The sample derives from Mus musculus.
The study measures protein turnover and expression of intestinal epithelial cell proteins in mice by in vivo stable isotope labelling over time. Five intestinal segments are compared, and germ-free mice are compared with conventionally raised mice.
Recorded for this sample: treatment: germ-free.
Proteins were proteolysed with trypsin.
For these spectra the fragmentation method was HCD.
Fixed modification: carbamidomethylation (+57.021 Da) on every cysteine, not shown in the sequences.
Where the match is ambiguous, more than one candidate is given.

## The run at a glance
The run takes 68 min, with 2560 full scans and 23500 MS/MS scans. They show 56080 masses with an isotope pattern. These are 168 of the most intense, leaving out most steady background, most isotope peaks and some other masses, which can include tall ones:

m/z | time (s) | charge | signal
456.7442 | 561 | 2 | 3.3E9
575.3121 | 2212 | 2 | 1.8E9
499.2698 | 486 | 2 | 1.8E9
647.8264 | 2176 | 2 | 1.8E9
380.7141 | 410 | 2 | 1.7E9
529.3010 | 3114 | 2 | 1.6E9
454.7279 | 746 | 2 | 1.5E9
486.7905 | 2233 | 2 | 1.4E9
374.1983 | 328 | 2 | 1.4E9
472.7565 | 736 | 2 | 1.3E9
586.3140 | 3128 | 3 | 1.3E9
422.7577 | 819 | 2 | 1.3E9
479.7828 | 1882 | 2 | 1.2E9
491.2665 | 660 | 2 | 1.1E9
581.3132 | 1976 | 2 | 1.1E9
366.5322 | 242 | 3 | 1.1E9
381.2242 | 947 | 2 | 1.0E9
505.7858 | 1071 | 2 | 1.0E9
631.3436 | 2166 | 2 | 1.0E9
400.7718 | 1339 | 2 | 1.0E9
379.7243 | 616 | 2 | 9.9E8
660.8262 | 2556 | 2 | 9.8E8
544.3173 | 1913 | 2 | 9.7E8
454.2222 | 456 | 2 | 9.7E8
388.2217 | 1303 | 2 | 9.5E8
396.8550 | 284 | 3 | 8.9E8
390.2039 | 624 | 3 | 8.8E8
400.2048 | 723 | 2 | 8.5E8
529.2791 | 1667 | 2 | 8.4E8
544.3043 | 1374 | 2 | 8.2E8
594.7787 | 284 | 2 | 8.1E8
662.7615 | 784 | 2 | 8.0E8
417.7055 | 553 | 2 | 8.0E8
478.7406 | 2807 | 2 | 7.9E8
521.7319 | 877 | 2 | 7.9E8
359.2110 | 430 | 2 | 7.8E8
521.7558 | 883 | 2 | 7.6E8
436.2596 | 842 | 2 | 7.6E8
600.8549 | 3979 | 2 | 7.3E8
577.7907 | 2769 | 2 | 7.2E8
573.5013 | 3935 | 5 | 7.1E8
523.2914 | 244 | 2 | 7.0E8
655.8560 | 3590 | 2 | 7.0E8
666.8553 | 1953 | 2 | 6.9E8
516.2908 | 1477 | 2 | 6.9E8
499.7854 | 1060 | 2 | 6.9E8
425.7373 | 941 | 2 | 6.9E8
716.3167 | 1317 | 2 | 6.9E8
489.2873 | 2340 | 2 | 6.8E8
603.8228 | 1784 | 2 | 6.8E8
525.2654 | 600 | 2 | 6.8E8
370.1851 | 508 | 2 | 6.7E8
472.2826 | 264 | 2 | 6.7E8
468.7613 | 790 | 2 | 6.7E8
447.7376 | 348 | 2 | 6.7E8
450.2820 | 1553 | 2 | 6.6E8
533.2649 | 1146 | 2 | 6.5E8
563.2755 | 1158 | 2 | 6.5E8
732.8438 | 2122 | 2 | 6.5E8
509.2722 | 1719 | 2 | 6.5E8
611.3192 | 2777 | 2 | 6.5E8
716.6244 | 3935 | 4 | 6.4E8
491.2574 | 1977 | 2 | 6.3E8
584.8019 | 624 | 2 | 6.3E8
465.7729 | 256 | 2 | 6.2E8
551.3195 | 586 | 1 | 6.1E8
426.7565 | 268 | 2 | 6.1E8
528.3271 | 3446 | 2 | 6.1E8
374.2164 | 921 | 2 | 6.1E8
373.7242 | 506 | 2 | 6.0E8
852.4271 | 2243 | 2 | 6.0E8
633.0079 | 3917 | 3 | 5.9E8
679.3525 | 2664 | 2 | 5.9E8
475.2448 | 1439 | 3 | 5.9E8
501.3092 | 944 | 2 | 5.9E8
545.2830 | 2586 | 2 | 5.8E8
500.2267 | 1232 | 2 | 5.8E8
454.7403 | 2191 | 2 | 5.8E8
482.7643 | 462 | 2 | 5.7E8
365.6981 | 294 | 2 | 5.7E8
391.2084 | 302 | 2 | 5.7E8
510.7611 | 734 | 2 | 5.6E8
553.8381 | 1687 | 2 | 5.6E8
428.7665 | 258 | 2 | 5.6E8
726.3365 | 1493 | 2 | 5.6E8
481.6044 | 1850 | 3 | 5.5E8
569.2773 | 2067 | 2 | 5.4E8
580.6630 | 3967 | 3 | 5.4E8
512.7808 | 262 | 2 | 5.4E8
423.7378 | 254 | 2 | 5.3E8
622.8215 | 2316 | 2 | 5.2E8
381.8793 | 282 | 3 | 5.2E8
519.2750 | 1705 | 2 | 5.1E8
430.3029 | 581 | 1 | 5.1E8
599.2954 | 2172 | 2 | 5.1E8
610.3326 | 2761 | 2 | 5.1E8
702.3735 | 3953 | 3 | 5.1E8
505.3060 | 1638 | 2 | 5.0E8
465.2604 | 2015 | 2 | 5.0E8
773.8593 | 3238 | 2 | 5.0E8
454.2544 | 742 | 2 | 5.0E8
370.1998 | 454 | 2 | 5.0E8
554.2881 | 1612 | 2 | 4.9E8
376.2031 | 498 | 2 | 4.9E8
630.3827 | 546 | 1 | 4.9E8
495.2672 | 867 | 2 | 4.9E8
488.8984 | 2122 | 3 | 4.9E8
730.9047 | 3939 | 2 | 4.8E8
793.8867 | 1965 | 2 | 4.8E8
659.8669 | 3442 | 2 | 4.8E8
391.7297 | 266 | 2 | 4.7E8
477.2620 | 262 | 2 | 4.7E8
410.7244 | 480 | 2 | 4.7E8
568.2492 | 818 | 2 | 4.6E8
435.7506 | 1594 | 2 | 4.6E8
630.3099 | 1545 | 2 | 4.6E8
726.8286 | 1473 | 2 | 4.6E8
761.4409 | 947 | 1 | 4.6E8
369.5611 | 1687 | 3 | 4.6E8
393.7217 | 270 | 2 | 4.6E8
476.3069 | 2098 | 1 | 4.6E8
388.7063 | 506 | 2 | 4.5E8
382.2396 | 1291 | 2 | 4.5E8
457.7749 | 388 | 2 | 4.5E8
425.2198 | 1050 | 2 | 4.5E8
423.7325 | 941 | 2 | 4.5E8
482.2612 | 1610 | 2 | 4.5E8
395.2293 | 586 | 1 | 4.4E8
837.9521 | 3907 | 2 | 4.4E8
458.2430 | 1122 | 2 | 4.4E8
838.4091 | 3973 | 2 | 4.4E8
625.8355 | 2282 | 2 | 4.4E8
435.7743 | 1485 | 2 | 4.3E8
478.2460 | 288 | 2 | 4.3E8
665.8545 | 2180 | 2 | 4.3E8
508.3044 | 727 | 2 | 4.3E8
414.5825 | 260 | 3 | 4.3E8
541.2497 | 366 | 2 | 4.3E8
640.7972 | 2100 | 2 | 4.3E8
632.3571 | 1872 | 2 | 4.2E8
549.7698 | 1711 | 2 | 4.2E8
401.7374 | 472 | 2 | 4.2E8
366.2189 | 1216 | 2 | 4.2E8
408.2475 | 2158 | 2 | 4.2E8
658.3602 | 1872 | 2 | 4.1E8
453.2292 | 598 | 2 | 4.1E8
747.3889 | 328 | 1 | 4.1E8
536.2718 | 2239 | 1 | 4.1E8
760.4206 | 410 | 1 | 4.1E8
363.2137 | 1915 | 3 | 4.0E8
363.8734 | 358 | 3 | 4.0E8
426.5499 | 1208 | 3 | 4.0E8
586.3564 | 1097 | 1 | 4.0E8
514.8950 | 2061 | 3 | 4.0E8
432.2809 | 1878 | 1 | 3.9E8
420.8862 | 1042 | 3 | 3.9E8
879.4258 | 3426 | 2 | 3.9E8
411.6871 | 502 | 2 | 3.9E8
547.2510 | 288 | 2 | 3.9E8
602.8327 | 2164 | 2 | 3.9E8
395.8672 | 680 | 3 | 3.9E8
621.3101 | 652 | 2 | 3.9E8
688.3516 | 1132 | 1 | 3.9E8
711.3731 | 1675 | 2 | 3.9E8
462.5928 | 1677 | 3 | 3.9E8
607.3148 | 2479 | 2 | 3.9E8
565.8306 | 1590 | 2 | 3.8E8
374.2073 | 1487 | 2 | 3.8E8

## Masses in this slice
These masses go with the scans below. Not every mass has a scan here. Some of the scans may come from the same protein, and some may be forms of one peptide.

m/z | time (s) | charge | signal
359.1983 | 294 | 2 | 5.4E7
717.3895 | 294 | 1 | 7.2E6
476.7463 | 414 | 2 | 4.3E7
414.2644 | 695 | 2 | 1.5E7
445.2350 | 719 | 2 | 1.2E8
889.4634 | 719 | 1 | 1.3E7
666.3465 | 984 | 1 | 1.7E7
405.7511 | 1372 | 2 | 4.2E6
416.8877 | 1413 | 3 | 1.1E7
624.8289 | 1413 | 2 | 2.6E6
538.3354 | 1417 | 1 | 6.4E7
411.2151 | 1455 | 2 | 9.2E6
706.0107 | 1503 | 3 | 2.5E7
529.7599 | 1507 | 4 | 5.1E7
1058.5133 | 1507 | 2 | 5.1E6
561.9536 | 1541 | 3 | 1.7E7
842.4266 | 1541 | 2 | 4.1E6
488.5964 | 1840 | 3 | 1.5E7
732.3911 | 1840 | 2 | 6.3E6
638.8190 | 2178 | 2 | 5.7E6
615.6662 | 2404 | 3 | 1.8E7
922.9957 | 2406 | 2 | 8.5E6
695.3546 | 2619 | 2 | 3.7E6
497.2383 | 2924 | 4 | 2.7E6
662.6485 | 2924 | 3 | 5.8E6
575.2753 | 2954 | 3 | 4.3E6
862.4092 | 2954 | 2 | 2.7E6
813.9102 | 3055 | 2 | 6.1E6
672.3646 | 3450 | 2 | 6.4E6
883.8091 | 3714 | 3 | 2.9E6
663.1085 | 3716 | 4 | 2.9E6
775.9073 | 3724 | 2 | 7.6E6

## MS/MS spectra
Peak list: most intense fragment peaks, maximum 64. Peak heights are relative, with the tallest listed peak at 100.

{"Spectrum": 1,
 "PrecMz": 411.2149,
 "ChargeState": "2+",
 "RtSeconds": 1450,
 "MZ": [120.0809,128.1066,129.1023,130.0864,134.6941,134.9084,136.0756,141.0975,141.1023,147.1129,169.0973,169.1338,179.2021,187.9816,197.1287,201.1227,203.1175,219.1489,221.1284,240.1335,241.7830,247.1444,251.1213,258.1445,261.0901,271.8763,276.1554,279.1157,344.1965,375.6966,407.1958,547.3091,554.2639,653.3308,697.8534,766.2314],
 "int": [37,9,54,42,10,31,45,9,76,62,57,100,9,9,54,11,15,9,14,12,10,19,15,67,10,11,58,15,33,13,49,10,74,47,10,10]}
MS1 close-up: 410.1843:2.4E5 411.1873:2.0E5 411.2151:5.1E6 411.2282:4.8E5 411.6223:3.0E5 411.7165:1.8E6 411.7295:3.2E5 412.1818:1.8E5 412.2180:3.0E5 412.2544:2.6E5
Explained peaks: 147.1129: y(1), 276.1554: y(2), 407.1958: y(3), 554.2639: y(4), 653.3308: y(5), 375.6966: y(6)++, 169.0973: b(2), 129.1023: y(1)-H2O, 130.0864: y(1)-NH3, 258.1445: y(2)-H2O, 141.1023: a(2), 169.1338: internal-PV-CO, 197.1287: internal-PV, 219.1489: internal-VF-CO, 247.1444: internal-VF, 251.1213: internal-FM-CO, 261.0901: internal-ME, 279.1157: internal-FM, 344.1965: internal-PVF, 120.0809: Imm-F
Candidates, best first:
#1 APVFMEK - 99%

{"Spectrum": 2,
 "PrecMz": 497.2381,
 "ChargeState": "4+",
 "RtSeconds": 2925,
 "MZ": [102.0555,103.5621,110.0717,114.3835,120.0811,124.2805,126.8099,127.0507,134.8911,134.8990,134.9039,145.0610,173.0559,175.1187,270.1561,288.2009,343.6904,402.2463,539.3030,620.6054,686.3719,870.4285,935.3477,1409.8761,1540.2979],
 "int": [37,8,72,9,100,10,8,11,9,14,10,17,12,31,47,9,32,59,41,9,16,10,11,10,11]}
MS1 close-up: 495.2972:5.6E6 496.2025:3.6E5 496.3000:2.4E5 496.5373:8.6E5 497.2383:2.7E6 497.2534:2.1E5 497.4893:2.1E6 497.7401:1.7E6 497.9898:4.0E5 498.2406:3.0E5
Explained peaks: 175.1187: y(1), 288.2009: y(2), 402.2463: y(3), 539.3030: y(4), 270.1561: y(4)++, 686.3719: y(5), 343.6904: y(5)++, 173.0559: b(2), 145.0610: a(2), 102.0555: Imm-E, 110.0717: Imm-H, 120.0811: Imm-F
Candidates, best first:
#1 DGEEQRLIEDDFHNLR - 90%

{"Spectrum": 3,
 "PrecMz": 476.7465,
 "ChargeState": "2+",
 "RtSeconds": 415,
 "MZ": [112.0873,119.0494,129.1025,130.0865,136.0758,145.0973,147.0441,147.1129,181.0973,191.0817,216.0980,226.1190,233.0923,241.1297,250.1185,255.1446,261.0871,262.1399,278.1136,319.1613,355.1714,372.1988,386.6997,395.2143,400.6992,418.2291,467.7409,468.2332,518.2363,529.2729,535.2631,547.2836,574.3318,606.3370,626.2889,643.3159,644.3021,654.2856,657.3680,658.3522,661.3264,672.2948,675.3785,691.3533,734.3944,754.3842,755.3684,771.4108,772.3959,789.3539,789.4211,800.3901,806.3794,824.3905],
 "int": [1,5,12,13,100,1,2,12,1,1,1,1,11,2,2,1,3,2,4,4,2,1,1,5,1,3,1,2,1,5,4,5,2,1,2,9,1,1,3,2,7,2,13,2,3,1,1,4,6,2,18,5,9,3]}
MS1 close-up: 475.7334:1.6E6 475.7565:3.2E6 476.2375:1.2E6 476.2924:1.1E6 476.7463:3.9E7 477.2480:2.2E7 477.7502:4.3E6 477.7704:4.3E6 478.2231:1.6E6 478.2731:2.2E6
Explained peaks: 147.1129: y(1), 262.1399: y(2), 319.1613: y(3), 418.2291: y(4), 574.3318: y(5), 675.3785: y(6), 789.4211: y(7), 395.2143: y(7)++, 278.1136: b(2), 535.2631: b(4), 691.3533: b(6), 806.3794: b(7), 129.1025: y(1)-H2O, 130.0865: y(1)-NH3, 657.3680: y(6)-H2O, 658.3522: y(6)-NH3, 771.4108: y(7)-H2O, 772.3959: y(7)-NH3, 386.6997: y(7)-NH3++, 261.0871: b(2)-NH3, 518.2363: b(4)-NH3, 789.3539: b(7)-NH3, 250.1185: a(2), 467.7409: parent-H2O++, 468.2332: parent-NH3++, 216.0980: internal-NT, 372.1988: internal-NTR, 112.0873: Imm-R-NH3, 136.0758: Imm-Y
Candidates, best first:
#1 YNTRVGDK - 99%

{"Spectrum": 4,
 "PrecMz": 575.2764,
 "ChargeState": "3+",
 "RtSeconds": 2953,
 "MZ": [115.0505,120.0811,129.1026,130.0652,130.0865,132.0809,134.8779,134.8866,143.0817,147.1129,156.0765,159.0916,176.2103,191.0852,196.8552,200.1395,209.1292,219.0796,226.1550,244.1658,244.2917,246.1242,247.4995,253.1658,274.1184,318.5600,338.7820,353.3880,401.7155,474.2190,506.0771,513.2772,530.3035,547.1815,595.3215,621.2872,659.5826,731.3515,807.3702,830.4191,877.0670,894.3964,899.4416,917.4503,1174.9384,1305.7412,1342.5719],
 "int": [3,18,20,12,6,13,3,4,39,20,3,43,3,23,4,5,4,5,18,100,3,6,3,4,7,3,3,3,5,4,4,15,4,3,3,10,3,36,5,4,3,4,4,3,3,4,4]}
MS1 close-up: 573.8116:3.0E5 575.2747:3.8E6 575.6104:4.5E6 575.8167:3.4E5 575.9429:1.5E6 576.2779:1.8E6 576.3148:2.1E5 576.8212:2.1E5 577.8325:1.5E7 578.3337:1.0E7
Explained peaks: 147.1129: y(1), 244.1658: y(2), 474.2190: y(4), 621.2872: y(5), 807.3702: y(6), 894.3964: y(7), 219.0796: b(2), 731.3515: b(6), 830.4191: b(7), 917.4503: b(8), 129.1026: y(1)-H2O, 130.0865: y(1)-NH3, 226.1550: y(2)-H2O, 899.4416: b(8)-H2O, 191.0852: a(2), 246.1242: internal-SW-CO, 274.1184: internal-SW, 513.2772: internal-LRQD, 120.0811: Imm-F, 159.0916: Imm-W
Candidates, best first:
#1 SMLRQDVSWFDDPK - 99%

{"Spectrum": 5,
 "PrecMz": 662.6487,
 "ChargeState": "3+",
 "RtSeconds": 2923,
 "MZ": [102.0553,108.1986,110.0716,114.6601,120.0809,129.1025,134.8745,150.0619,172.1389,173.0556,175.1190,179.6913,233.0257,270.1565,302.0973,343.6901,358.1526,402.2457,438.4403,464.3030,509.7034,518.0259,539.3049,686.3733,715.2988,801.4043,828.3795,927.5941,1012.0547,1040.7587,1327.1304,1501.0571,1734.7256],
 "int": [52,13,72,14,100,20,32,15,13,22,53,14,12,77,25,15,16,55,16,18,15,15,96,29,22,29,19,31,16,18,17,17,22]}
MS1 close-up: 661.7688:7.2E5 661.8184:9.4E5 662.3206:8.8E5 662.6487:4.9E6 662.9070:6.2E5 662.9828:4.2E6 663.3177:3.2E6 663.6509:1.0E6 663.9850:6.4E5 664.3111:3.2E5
The same neutral mass as scan 2, in a different charge state and at about the same time. Shared peaks include scan 2's b(2), y(1), y(3), y(4), y(4)++, y(5) and y(5)++.
Explained peaks: 175.1190: y(1), 402.2457: y(3), 539.3049: y(4), 270.1565: y(4)++, 686.3733: y(5), 343.6901: y(5)++, 801.4043: y(6), 173.0556: b(2), 302.0973: b(3), 715.2988: b(6), 358.1526: b(6)++, 828.3795: b(7), 102.0553: Imm-E, 110.0716: Imm-H, 120.0809: Imm-F
Candidates, best first:
#1 DGEEQRLIEDDFHNLR - 99%

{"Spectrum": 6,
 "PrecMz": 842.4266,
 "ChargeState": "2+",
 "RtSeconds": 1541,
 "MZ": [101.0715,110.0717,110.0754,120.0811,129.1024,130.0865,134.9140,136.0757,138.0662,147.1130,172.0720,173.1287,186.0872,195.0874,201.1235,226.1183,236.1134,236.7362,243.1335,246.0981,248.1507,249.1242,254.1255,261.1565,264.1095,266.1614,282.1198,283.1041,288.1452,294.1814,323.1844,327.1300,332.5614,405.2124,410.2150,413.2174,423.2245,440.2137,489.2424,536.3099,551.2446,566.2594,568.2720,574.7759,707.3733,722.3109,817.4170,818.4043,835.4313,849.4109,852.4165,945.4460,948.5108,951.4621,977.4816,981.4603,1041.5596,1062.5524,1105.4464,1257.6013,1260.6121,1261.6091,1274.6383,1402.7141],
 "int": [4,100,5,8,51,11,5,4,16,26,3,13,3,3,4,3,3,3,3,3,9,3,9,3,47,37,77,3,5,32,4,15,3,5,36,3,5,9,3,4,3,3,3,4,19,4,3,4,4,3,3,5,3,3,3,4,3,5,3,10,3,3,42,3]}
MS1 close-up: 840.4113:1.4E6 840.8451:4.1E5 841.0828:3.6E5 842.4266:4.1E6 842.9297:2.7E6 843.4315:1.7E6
Explained peaks: 147.1130: y(1), 294.1814: y(2), 423.2245: y(3), 536.3099: y(4), 707.3733: y(6), 835.4313: y(7), 948.5108: y(8), 1062.5524: y(9), 1274.6383: y(11), 282.1198: b(3), 410.2150: b(4), 977.4816: b(9), 489.2424: b(9)++, 574.7759: b(11)++, 129.1024: y(1)-H2O, 130.0865: y(1)-NH3, 405.2124: y(3)-H2O, 817.4170: y(7)-H2O, 818.4043: y(7)-NH3, 1257.6013: y(11)-NH3, 264.1095: b(3)-H2O, 566.2594: b(11)-NH3++, 254.1255: a(3), 172.0720: internal-GN, 186.0872: internal-QG, 195.0874: internal-GH, 243.1335: internal-LE, 266.1614: internal-HK, 323.1844: internal-GHK, 327.1300: internal-PDN, 413.2174: internal-NIQG, 440.2137: internal-PDNI, 568.2720: internal-PDNIQ, 101.0715: Imm-Q, 110.0717: Imm-H, 120.0811: Imm-F
Candidates, best first:
#1 SGHKPDNIQGNLEFK - 99%

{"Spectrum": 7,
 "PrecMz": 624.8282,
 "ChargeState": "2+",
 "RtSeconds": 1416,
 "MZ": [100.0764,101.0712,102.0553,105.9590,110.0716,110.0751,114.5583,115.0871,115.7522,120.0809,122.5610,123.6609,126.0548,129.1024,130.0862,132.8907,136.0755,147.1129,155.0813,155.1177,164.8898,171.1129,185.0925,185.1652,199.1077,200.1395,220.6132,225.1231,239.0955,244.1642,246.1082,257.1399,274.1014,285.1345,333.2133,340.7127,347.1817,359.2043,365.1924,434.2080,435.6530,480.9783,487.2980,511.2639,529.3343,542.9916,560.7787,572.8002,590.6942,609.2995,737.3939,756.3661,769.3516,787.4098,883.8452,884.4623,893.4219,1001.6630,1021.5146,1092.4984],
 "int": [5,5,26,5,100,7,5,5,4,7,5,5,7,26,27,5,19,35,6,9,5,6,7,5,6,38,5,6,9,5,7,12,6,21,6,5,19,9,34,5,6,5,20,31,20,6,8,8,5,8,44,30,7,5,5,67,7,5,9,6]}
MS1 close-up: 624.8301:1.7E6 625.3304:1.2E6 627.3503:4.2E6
Explained peaks: 147.1129: y(1), 487.2980: y(4), 737.3939: y(6), 884.4623: y(7), 1021.5146: y(8), 511.2639: y(8)++, 365.1924: b(3), 129.1024: y(1)-H2O, 130.0862: y(1)-NH3, 347.1817: b(3)-H2O, 200.1395: a(2), 185.0925: internal-PS, 257.1399: internal-HF-CO, 285.1345: internal-HF, 110.0716: Imm-H, 120.0809: Imm-F, 136.0755: Imm-Y
Candidates, best first:
#1 NIHFSYPSRK - 99%

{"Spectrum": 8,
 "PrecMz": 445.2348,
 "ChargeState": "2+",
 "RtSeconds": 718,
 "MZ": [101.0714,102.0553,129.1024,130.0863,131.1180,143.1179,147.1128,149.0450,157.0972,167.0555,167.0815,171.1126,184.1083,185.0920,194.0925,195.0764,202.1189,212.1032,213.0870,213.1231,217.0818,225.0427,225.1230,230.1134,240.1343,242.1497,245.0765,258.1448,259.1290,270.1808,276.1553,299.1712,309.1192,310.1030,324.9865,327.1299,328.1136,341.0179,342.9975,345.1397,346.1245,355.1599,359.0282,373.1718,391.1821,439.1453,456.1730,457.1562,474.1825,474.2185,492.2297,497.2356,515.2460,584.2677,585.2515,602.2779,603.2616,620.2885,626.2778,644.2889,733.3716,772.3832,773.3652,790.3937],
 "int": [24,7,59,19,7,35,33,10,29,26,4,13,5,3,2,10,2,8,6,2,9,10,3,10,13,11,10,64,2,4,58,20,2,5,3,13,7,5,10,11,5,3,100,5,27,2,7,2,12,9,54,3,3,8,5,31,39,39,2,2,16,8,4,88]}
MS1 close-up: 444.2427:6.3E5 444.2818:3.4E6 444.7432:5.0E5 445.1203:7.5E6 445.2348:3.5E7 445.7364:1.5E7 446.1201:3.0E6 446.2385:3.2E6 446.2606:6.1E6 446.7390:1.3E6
Explained peaks: 147.1128: y(1), 276.1553: y(2), 391.1821: y(3), 492.2297: y(4), 620.2885: y(5), 733.3716: y(6), 790.3937: y(7), 157.0972: b(2), 270.1808: b(3), 130.0863: y(1)-NH3, 258.1448: y(2)-H2O, 259.1290: y(2)-NH3, 373.1718: y(3)-H2O, 474.2185: y(4)-H2O, 602.2779: y(5)-H2O, 603.2616: y(5)-NH3, 772.3832: y(7)-H2O, 773.3652: y(7)-NH3, 129.1024: a(2), 143.1179: internal-GI-CO, 171.1126: internal-GI, 202.1189: internal-QT-CO, 212.1032: internal-QT-H2O, 217.0818: internal-TD, 230.1134: internal-QT, 242.1497: internal-IQ, 245.0765: internal-DE, 299.1712: internal-GIQ, 327.1299: internal-QTD-H2O, 328.1136: internal-TDE-H2O, 345.1397: internal-QTD, 346.1245: internal-TDE, 474.1825: internal-QTDE, 101.0714: Imm-Q, 102.0553: Imm-E
Candidates, best first:
#1 VGIQTDEK - 99%

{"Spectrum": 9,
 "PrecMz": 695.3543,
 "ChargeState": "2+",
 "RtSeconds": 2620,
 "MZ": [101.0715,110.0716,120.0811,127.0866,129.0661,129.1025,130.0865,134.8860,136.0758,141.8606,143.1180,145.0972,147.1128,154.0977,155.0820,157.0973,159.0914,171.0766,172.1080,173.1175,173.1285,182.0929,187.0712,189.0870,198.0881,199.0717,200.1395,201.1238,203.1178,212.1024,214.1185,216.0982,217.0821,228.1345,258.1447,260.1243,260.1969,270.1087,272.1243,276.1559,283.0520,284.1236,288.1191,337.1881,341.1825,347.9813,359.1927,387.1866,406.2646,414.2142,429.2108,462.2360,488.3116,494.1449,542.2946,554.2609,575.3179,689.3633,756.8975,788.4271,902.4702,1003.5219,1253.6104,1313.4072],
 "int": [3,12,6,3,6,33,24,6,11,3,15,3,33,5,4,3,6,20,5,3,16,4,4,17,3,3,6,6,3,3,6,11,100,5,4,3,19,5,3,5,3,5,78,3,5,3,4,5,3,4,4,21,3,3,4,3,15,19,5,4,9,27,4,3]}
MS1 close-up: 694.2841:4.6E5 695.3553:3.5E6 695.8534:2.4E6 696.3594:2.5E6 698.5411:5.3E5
Explained peaks: 147.1128: y(1), 276.1559: y(2), 462.2360: y(3), 575.3179: y(4), 689.3633: y(5), 788.4271: y(6), 902.4702: y(7), 1003.5219: y(8), 217.0821: b(2), 288.1191: b(3), 387.1866: b(4), 129.1025: y(1)-H2O, 130.0865: y(1)-NH3, 258.1447: y(2)-H2O, 199.0717: b(2)-H2O, 270.1087: b(3)-H2O, 189.0870: a(2), 260.1243: a(3), 359.1927: a(4), 173.1285: internal-VT-CO, 187.0712: internal-DA, 198.0881: internal-TN-H2O, 200.1395: internal-NL-CO, 201.1238: internal-VT, 214.1185: internal-NV, 216.0982: internal-TN, 228.1345: internal-NL, 414.2142: internal-NLW, 429.2108: internal-LWE, 159.0914: Imm-W
Candidates, best first:
#1 TDAVTNVNLWEK - 99%

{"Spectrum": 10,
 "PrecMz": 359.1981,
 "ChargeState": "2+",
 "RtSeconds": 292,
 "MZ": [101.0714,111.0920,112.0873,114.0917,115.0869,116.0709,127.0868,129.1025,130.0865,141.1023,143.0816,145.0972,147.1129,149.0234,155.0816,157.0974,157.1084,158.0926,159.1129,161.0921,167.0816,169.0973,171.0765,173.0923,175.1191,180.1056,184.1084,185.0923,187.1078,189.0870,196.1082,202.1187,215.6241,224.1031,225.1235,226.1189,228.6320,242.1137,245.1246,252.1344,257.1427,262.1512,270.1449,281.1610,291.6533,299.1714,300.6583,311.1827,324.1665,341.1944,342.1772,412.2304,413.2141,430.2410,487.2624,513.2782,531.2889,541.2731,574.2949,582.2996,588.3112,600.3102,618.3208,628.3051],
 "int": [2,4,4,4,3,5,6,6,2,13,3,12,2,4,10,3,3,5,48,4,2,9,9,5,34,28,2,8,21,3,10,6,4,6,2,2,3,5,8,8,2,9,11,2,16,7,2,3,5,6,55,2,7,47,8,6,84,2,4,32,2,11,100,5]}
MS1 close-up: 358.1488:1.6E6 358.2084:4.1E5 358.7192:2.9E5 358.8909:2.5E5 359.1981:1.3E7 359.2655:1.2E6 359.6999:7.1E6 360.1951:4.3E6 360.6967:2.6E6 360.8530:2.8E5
Explained peaks: 175.1191: y(1), 262.1512: y(2), 430.2410: y(4), 215.6241: y(4)++, 531.2889: y(5), 618.3208: y(6), 187.1078: b(2), 157.1084: y(1)-H2O, 158.0926: y(1)-NH3, 245.1246: y(2)-NH3, 341.1944: y(3)-H2O, 342.1772: y(3)-NH3, 412.2304: y(4)-H2O, 413.2141: y(4)-NH3, 513.2782: y(5)-H2O, 257.1427: y(5)-H2O++, 600.3102: y(6)-H2O, 300.6583: y(6)-H2O++, 169.0973: b(2)-H2O, 270.1449: b(3)-H2O, 159.1129: a(2), 145.0972: internal-TA-CO, 155.0816: internal-TA-H2O, 157.0974: internal-PS-CO, 161.0921: internal-ST-CO, 167.0816: internal-PS-H2O, 171.0765: internal-ST-H2O, 173.0923: internal-TA, 185.0923: internal-PS, 189.0870: internal-ST, 112.0873: Imm-R-NH3
Candidates, best first:
#1 VSTAPSR - 98%

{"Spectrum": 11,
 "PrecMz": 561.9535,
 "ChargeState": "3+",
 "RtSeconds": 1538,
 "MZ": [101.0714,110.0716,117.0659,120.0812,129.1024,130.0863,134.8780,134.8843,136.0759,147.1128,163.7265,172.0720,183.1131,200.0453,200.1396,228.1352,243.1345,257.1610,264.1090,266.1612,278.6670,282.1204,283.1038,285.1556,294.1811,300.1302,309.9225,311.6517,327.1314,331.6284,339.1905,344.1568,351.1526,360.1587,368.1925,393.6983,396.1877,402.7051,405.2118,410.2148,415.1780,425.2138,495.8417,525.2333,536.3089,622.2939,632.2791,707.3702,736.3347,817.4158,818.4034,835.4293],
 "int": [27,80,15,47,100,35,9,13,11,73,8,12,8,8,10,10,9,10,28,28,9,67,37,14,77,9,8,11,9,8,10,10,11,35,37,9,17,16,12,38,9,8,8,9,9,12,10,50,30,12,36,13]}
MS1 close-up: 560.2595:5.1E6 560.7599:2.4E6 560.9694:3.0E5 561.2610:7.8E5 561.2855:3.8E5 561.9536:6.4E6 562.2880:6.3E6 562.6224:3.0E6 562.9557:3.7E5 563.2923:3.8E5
The same neutral mass as scan 6, in a different charge state and at about the same time. Shared peaks include that scan's b(3), b(4), y(1), y(2), y(4), y(6) and y(7).
Explained peaks: 147.1128: y(1), 294.1811: y(2), 536.3089: y(4), 707.3702: y(6), 835.4293: y(7), 282.1204: b(3), 410.2148: b(4), 622.2939: b(6), 311.6517: b(6)++, 736.3347: b(7), 425.2138: b(8)++, 129.1024: y(1)-H2O, 130.0863: y(1)-NH3, 405.2118: y(3)-H2O, 817.4158: y(7)-H2O, 818.4034: y(7)-NH3, 264.1090: b(3)-H2O, 360.1587: b(7)-NH3++, 117.0659: a(2), 172.0720: internal-GN, 200.1396: internal-NI-CO, 228.1352: internal-NI, 243.1345: internal-LE, 266.1612: internal-HK, 285.1556: internal-GNL, 300.1302: internal-QGN, 327.1314: internal-PDN, 101.0714: Imm-Q, 110.0716: Imm-H, 120.0812: Imm-F
Candidates, best first:
#1 SGHKPDNIQGNLEFK - 99%

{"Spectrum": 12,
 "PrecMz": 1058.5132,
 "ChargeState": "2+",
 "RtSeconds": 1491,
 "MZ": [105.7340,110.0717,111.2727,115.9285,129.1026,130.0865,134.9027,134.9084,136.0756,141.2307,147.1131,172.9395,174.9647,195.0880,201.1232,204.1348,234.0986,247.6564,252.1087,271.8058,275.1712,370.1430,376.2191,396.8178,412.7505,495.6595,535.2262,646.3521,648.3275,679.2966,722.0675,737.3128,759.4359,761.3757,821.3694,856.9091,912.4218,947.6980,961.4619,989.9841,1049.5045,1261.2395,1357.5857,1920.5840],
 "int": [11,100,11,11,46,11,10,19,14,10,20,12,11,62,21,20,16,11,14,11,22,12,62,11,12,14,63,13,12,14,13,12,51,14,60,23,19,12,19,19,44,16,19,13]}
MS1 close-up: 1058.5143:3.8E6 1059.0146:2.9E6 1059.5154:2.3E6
Explained peaks: 147.1131: y(1), 204.1348: y(2), 275.1712: y(3), 376.2191: y(4), 646.3521: y(7), 759.4359: y(8), 961.4619: y(19)++, 989.9841: y(20)++, 195.0880: b(2), 252.1087: b(3), 535.2262: b(6), 1357.5857: b(13), 679.2966: b(13)++, 821.3694: b(16)++, 129.1026: y(1)-H2O, 130.0865: y(1)-NH3, 234.0986: b(3)-H2O, 912.4218: b(18)-H2O++, 1049.5045: parent-H2O++, 201.1232: internal-VT, 110.0717: Imm-H
Candidates, best first:
#1 HGGPADEERHVGDLGNVTAGK - 99%

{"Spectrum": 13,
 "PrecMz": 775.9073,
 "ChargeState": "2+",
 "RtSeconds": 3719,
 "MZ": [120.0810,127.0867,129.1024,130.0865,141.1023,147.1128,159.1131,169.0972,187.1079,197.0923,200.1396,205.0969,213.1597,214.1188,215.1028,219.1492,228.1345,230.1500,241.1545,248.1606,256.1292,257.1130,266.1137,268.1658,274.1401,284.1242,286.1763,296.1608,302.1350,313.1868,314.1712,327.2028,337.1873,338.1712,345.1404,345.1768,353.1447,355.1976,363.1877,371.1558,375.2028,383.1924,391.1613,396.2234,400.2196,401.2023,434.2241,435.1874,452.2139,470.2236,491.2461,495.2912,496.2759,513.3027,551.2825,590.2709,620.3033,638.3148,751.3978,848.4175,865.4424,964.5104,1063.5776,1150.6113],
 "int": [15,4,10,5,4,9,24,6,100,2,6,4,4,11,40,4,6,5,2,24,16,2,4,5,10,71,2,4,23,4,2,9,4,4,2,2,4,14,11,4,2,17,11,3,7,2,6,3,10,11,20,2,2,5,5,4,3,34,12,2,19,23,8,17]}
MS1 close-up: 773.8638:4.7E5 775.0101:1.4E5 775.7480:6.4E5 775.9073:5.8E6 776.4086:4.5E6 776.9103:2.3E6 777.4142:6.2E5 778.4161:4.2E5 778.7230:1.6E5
Explained peaks: 147.1128: y(1), 248.1606: y(2), 363.1877: y(3), 434.2241: y(4), 491.2461: y(5), 638.3148: y(6), 751.3978: y(7), 865.4424: y(8), 964.5104: y(9), 1063.5776: y(10), 1150.6113: y(11), 215.1028: b(2), 302.1350: b(3), 401.2023: b(4), 129.1024: y(1)-H2O, 130.0865: y(1)-NH3, 230.1500: y(2)-H2O, 345.1768: y(3)-H2O, 620.3033: y(6)-H2O, 848.4175: y(8)-NH3, 197.0923: b(2)-H2O, 284.1242: b(3)-H2O, 383.1924: b(4)-H2O, 470.2236: b(5)-H2O, 187.1079: a(2), 274.1401: a(3), 200.1396: internal-NI-CO, 205.0969: internal-FG, 214.1188: internal-VN, 228.1345: internal-NI, 268.1658: internal-VSV-H2O, 286.1763: internal-VSV, 313.1868: internal-VVN, 327.2028: internal-VNI, 345.1404: internal-GADT, 375.2028: internal-NIF, 391.1613: internal-FGAD, 400.2196: internal-SVVN, 120.0810: Imm-F
Candidates, best first:
#1 DVSVSVVNIFGADTK - 99%

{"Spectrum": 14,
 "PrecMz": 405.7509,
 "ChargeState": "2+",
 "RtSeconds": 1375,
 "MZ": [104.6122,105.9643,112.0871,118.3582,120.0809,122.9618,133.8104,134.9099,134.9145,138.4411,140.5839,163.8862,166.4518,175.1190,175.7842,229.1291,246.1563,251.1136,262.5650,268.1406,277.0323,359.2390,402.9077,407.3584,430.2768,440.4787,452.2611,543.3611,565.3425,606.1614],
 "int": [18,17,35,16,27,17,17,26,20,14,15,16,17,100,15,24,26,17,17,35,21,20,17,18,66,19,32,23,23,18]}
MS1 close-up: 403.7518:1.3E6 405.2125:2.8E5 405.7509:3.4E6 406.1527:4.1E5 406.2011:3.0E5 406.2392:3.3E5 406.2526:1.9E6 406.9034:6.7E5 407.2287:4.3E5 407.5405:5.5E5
Explained peaks: 175.1190: y(1), 246.1563: y(2), 359.2390: y(3), 430.2768: y(4), 543.3611: y(5), 268.1406: b(2), 452.2611: b(4), 565.3425: b(5), 229.1291: y(2)-NH3, 251.1136: b(2)-NH3, 112.0871: Imm-R-NH3
Candidates, best first:
#1 (-17.03)-QRIAIAR - 90%
#2 (-17.03)-QRLAIAR - 5%
These differ only by I and L, which have the same mass.

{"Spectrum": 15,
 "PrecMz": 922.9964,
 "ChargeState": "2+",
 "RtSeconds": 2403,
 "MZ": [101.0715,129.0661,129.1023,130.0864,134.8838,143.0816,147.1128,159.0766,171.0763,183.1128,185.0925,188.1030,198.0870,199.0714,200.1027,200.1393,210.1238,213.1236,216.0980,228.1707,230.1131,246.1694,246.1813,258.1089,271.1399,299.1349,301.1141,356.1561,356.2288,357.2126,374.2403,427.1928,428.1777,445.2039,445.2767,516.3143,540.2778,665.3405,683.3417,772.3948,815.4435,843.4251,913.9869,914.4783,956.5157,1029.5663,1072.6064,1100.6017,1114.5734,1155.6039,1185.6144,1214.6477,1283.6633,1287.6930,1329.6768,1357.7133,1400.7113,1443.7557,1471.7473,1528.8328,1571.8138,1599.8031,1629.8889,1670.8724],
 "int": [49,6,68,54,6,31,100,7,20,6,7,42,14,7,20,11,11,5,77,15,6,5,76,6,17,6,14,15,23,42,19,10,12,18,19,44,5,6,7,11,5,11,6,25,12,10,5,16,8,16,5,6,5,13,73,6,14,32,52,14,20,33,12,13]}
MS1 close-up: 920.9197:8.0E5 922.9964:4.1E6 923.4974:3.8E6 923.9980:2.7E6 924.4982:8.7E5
Explained peaks: 147.1128: y(1), 246.1813: y(2), 374.2403: y(3), 445.2767: y(4), 516.3143: y(5), 1287.6930: y(12), 1528.8328: y(15), 1629.8889: y(16), 815.4435: y(16)++, 216.0980: b(2), 445.2039: b(5), 1029.5663: b(10), 1100.6017: b(11), 1214.6477: b(12), 1329.6768: b(13), 665.3405: b(13)++, 1400.7113: b(14), 1471.7473: b(15), 1599.8031: b(16), 129.1023: y(1)-H2O, 130.0864: y(1)-NH3, 228.1707: y(2)-H2O, 356.2288: y(3)-H2O, 357.2126: y(3)-NH3, 198.0870: b(2)-H2O, 199.0714: b(2)-NH3, 299.1349: b(3)-H2O, 356.1561: b(4)-H2O, 427.1928: b(5)-H2O, 428.1777: b(5)-NH3, 540.2778: b(6)-H2O, 188.1030: a(2), 1072.6064: a(11), 1443.7557: a(15), 1571.8138: a(16), 913.9869: parent-H2O++, 914.4783: parent-NH3++, 129.0661: internal-GA, 143.0816: internal-AA, 159.0766: internal-TG, 200.1027: internal-AQ, 230.1131: internal-TGA, 258.1089: internal-DAA, 271.1399: internal-AAQ, 301.1141: internal-AND, 101.0715: Imm-Q
Candidates, best first:
#1 NTTGALTTRLANDAAQVK - 99%

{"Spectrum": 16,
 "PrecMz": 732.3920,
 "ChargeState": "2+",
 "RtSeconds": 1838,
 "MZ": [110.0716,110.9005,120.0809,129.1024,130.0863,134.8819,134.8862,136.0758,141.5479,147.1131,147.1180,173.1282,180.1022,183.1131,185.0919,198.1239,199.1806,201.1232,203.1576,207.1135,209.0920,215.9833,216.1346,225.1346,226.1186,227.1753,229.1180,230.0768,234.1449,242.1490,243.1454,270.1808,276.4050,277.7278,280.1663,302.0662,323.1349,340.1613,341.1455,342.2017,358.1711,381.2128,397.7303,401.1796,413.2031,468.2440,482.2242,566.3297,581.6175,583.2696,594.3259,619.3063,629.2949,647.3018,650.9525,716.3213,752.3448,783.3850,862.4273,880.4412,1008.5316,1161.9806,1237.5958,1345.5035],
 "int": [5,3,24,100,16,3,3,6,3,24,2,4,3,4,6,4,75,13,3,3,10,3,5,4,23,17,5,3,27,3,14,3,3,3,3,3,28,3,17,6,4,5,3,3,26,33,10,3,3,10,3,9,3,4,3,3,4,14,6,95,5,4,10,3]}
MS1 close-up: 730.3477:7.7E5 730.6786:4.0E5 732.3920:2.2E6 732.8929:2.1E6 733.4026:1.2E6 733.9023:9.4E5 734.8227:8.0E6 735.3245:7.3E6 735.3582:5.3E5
Explained peaks: 147.1131: y(1), 234.1449: y(2), 381.2128: y(3), 468.2440: y(4), 583.2696: y(5), 783.3850: y(7), 880.4412: y(8), 1008.5316: y(9), 1237.5958: y(11), 619.3063: y(11)++, 227.1753: b(2), 342.2017: b(3), 129.1024: y(1)-H2O, 130.0863: y(1)-NH3, 216.1346: y(2)-H2O, 862.4273: y(8)-H2O, 566.3297: b(5)-H2O, 199.1806: a(2), 173.1282: internal-SI-CO, 183.1131: internal-SI-H2O, 185.0919: internal-PS, 201.1232: internal-SI, 229.1180: internal-ID, 230.0768: internal-DN, 243.1454: internal-NK, 358.1711: internal-DNK, 413.2031: internal-PSID, 647.3018: internal-PSIDSF, 120.0809: Imm-F
Candidates, best first:
#1 IIDNKPSIDSFSK - 99%

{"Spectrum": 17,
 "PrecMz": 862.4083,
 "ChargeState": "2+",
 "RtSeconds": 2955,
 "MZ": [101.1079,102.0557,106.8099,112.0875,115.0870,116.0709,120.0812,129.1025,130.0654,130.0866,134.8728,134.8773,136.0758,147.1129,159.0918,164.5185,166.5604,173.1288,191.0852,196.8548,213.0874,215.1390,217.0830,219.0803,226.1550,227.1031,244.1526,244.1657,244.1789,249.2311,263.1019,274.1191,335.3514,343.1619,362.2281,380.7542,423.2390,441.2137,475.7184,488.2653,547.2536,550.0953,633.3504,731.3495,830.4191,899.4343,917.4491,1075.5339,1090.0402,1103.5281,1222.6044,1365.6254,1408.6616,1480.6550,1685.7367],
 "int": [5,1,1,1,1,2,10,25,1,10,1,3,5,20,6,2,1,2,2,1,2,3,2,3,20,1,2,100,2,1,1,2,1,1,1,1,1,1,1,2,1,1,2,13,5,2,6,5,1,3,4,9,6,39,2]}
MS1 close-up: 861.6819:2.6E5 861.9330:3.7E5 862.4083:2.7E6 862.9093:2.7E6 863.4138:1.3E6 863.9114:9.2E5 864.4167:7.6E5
Same neutral mass as scan 4, at another charge and at about the same time. The peaks in common include that scan's b(2), b(6), b(7), b(8), y(1) and y(2).
Explained peaks: 147.1129: y(1), 244.1657: y(2), 219.0803: b(2), 488.2653: b(4), 731.3495: b(6), 830.4191: b(7), 917.4491: b(8), 1103.5281: b(9), 1365.6254: b(11), 1480.6550: b(12), 129.1025: y(1)-H2O, 130.0866: y(1)-NH3, 226.1550: y(2)-H2O, 899.4343: b(8)-H2O, 191.0852: a(2), 1075.5339: a(9), 213.0874: internal-DP, 263.1019: internal-FD, 274.1191: internal-SW, 343.1619: internal-QDV, 101.1079: Imm-K, 112.0875: Imm-R-NH3, 120.0812: Imm-F, 159.0918: Imm-W
Candidates, best first:
#1 SMLRQDVSWFDDPK - 99%

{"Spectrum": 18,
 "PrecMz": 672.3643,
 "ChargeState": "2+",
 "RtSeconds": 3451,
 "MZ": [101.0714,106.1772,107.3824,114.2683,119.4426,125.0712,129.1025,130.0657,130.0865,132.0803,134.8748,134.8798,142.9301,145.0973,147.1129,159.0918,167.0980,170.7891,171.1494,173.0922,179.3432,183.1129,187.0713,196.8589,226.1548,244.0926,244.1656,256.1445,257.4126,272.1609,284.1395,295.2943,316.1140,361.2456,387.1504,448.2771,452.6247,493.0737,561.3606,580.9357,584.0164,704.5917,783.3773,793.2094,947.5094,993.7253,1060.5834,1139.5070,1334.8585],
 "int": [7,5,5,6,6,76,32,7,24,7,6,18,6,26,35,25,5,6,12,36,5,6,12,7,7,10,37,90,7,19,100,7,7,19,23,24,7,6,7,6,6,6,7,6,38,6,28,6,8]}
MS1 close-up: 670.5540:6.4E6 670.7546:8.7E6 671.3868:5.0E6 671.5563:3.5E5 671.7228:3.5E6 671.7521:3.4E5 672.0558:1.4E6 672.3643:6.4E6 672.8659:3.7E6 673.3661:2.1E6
Explained peaks: 147.1129: y(1), 361.2456: y(3), 448.2771: y(4), 561.3606: y(5), 947.5094: y(9), 1060.5834: y(10), 284.1395: b(2), 129.1025: y(1)-H2O, 130.0865: y(1)-NH3, 256.1445: a(2), 187.0713: internal-GE, 272.1609: internal-AIS, 316.1140: internal-GEE, 387.1504: internal-GEEA, 159.0918: Imm-W
Candidates, best first:
#1 PWLGEEAISTLK - 99%

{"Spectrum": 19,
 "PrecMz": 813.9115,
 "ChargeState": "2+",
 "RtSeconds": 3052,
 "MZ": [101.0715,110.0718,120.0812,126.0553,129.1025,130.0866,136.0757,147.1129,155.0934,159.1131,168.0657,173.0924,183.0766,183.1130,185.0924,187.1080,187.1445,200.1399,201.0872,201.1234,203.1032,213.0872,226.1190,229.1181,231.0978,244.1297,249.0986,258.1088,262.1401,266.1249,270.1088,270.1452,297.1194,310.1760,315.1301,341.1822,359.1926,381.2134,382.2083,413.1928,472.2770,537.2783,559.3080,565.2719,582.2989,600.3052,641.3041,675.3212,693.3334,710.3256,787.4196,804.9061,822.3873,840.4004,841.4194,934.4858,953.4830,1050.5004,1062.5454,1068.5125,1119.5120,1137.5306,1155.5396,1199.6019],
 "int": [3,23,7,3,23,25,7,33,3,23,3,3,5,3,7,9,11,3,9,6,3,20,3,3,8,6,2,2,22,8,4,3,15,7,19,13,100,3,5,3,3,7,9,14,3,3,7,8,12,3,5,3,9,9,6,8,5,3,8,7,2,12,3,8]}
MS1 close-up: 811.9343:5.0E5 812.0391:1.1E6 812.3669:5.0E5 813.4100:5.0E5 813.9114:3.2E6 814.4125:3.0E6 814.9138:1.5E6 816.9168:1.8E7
Explained peaks: 147.1129: y(1), 262.1401: y(2), 359.1926: y(3), 472.2770: y(4), 559.3080: y(5), 787.4196: y(7), 934.4858: y(8), 1062.5454: y(9), 1199.6019: y(10), 600.3052: y(10)++, 201.0872: b(2), 315.1301: b(3), 565.2719: b(5), 693.3334: b(6), 840.4004: b(7), 953.4830: b(8), 1068.5125: b(9), 1155.5396: b(10), 129.1025: y(1)-H2O, 130.0866: y(1)-NH3, 244.1297: y(2)-H2O, 341.1822: y(3)-H2O, 183.0766: b(2)-H2O, 297.1194: b(3)-H2O, 675.3212: b(6)-H2O, 822.3873: b(7)-H2O, 1050.5004: b(9)-H2O, 1137.5306: b(10)-H2O, 173.0924: a(2), 537.2783: a(5), 804.9061: parent-H2O++, 183.1130: internal-SL-H2O, 185.0924: internal-PD-CO, 201.1234: internal-SL, 213.0872: internal-PD, 229.1181: internal-ID, 266.1249: internal-HQ, 413.1928: internal-HQF, 101.0715: Imm-Q, 110.0718: Imm-H, 120.0812: Imm-F
Candidates, best first:
#1 EANIHQFIDSLPDK - 99%

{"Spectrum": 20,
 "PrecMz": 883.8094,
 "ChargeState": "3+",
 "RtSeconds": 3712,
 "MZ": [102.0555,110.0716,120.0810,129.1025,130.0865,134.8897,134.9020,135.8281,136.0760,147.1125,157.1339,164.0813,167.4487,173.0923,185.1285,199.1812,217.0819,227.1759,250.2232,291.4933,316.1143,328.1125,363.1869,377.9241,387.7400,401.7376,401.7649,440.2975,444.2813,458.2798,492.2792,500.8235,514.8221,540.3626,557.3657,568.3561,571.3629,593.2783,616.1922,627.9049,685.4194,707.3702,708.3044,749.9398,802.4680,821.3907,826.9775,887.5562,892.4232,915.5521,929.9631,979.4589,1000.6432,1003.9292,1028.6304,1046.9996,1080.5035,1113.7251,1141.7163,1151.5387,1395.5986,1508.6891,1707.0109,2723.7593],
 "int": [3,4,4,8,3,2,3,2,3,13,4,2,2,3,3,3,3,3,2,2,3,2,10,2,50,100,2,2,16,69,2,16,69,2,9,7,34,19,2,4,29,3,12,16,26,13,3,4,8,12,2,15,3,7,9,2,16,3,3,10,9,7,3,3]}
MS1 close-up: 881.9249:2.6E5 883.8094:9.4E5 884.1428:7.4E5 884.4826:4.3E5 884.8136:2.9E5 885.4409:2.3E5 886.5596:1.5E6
Explained peaks: 147.1125: y(1), 363.1869: y(3), 593.2783: y(5), 708.3044: y(6), 821.3907: y(7), 892.4232: y(8), 979.4589: y(9), 1080.5035: y(10), 1151.5387: y(11), 1395.5986: y(13), 1508.6891: y(14), 185.1285: b(2), 440.2975: b(4), 568.3561: b(5), 802.4680: b(7), 401.7376: b(7)++, 915.5521: b(8), 458.2798: b(8)++, 1028.6304: b(9), 514.8221: b(9)++, 1141.7163: b(10), 571.3629: b(10)++, 627.9049: b(11)++, 685.4194: b(12)++, 749.9398: b(13)++, 129.1025: y(1)-H2O, 130.0865: y(1)-NH3, 173.0923: y(3)-H2O++, 826.9775: b(15)-H2O++, 157.1339: a(2), 540.3626: a(5), 887.5562: a(8), 1000.6432: a(9), 1113.7251: a(10), 199.1812: internal-IL-CO, 217.0819: internal-DT, 227.1759: internal-IL, 316.1143: internal-DEA, 102.0555: Imm-E, 110.0716: Imm-H
Candidates, best first:
#1 ALVRQPHILLLDEATSALDTESEK - 99%

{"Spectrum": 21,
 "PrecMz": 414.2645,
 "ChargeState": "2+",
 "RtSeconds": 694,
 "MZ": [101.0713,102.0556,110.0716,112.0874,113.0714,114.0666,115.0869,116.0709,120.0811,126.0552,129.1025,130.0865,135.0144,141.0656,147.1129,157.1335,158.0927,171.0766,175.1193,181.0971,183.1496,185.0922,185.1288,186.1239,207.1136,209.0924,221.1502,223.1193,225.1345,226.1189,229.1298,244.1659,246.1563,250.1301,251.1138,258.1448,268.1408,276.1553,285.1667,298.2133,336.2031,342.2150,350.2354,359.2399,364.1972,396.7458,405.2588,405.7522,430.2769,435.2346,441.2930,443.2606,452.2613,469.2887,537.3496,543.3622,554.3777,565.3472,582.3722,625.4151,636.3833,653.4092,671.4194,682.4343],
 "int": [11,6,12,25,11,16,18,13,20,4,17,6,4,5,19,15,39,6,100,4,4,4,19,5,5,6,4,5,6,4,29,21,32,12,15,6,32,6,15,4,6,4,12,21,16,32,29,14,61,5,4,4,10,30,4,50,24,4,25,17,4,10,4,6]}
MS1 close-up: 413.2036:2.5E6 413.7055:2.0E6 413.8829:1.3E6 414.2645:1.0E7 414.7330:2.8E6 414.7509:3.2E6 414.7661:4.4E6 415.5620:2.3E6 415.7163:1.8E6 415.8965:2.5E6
Relative to scan 14, this peptide measures about 17.03 Da heavier. Recurring here: scan 14's y(1), y(2), y(3), y(4) and y(5). Moved by the same mass: scan 14's b(2) to 285.1667, b(4) to 469.2887, b(5) to 582.3722.
Explained peaks: 175.1193: y(1), 246.1563: y(2), 359.2399: y(3), 430.2769: y(4), 543.3622: y(5), 350.2354: y(6)++, 285.1667: b(2), 469.2887: b(4), 582.3722: b(5), 653.4092: b(6), 158.0927: y(1)-NH3, 229.1298: y(2)-NH3, 342.2150: y(3)-NH3, 682.4343: y(6)-NH3, 268.1408: b(2)-NH3, 452.2613: b(4)-NH3, 565.3472: b(5)-NH3, 636.3833: b(6)-NH3, 101.0713: a(1), 441.2930: a(4), 554.3777: a(5), 625.4151: a(6), 405.2588: parent-H2O++, 405.7522: parent-NH3++, 157.1335: internal-IA-CO, 185.1288: internal-IA, 298.2133: internal-IAI, 112.0874: Imm-R-NH3
Candidates, best first:
#1 QRIAIAR - 90%
#2 QRLAIAR - 5%
These differ only by I and L, which have the same mass.

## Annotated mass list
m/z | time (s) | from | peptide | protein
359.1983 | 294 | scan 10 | VSTAPSR | Muc13
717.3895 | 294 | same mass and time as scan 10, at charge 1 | VSTAPSR | Muc13
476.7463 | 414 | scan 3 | YNTRVGDK | Abcb1a (or a close relative)
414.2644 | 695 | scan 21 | QRIAIAR | Abcb1a (or a close relative)
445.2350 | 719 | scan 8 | VGIQTDEK | Gsr
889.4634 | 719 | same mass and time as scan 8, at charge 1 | VGIQTDEK | Gsr
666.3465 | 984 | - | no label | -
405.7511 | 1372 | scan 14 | (-17.03)-QRIAIAR | Abcb1a (or a close relative)
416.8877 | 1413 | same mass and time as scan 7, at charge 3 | NIHFSYPSRK | Abcb1a
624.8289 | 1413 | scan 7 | NIHFSYPSRK | Abcb1a
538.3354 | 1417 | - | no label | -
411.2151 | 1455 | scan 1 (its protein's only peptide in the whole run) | APVFMEK | Palld (rests on one peptide)
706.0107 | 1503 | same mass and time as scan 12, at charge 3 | HGGPADEERHVGDLGNVTAGK | Sod1
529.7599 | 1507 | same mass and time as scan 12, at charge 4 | HGGPADEERHVGDLGNVTAGK | Sod1
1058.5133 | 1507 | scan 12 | HGGPADEERHVGDLGNVTAGK | Sod1
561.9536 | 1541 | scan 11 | SGHKPDNIQGNLEFK | Abcb1a
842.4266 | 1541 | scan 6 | SGHKPDNIQGNLEFK | Abcb1a
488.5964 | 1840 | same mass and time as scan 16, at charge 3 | IIDNKPSIDSFSK | Abcb1a
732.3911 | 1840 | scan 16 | IIDNKPSIDSFSK | Abcb1a
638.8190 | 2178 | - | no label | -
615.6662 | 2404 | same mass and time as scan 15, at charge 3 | NTTGALTTRLANDAAQVK | Abcb1a
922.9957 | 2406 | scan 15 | NTTGALTTRLANDAAQVK | Abcb1a
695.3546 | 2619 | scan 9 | TDAVTNVNLWEK | Hsd11b2
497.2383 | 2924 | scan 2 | DGEEQRLIEDDFHNLR | Muc13
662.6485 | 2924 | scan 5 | DGEEQRLIEDDFHNLR | Muc13
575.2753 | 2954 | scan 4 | SMLRQDVSWFDDPK | Abcb1a
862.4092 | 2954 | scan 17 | SMLRQDVSWFDDPK | Abcb1a
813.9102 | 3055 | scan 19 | EANIHQFIDSLPDK | Abcb1a (or a close relative)
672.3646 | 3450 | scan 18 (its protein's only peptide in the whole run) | PWLGEEAISTLK | Smpdl3a (rests on one peptide)
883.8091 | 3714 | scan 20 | ALVRQPHILLLDEATSALDTESEK | Abcb1a (or a close relative)
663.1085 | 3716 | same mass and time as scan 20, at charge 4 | ALVRQPHILLLDEATSALDTESEK | Abcb1a (or a close relative)
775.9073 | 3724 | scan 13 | DVSVSVVNIFGADTK | Muc13

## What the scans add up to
- Scans 2, 5, 10 and 13: 3 peptides of Mucin-13 (Muc13, P19467). These scans cover residues 328-334, 346-360 and 516-531 of its 573 residues.
- Scans 3, 4, 6, 7, 11, 14, 15, 16, 17, 19, 20 and 21: 9 peptides of ATP-dependent translocase ABCB1 (Abcb1a, P21447). These scans cover residues 364-401, 533-539, 791-822, 1147-1168 and 1185-1208 of its 1276 residues. 4 of the peptides could also come from a close relative.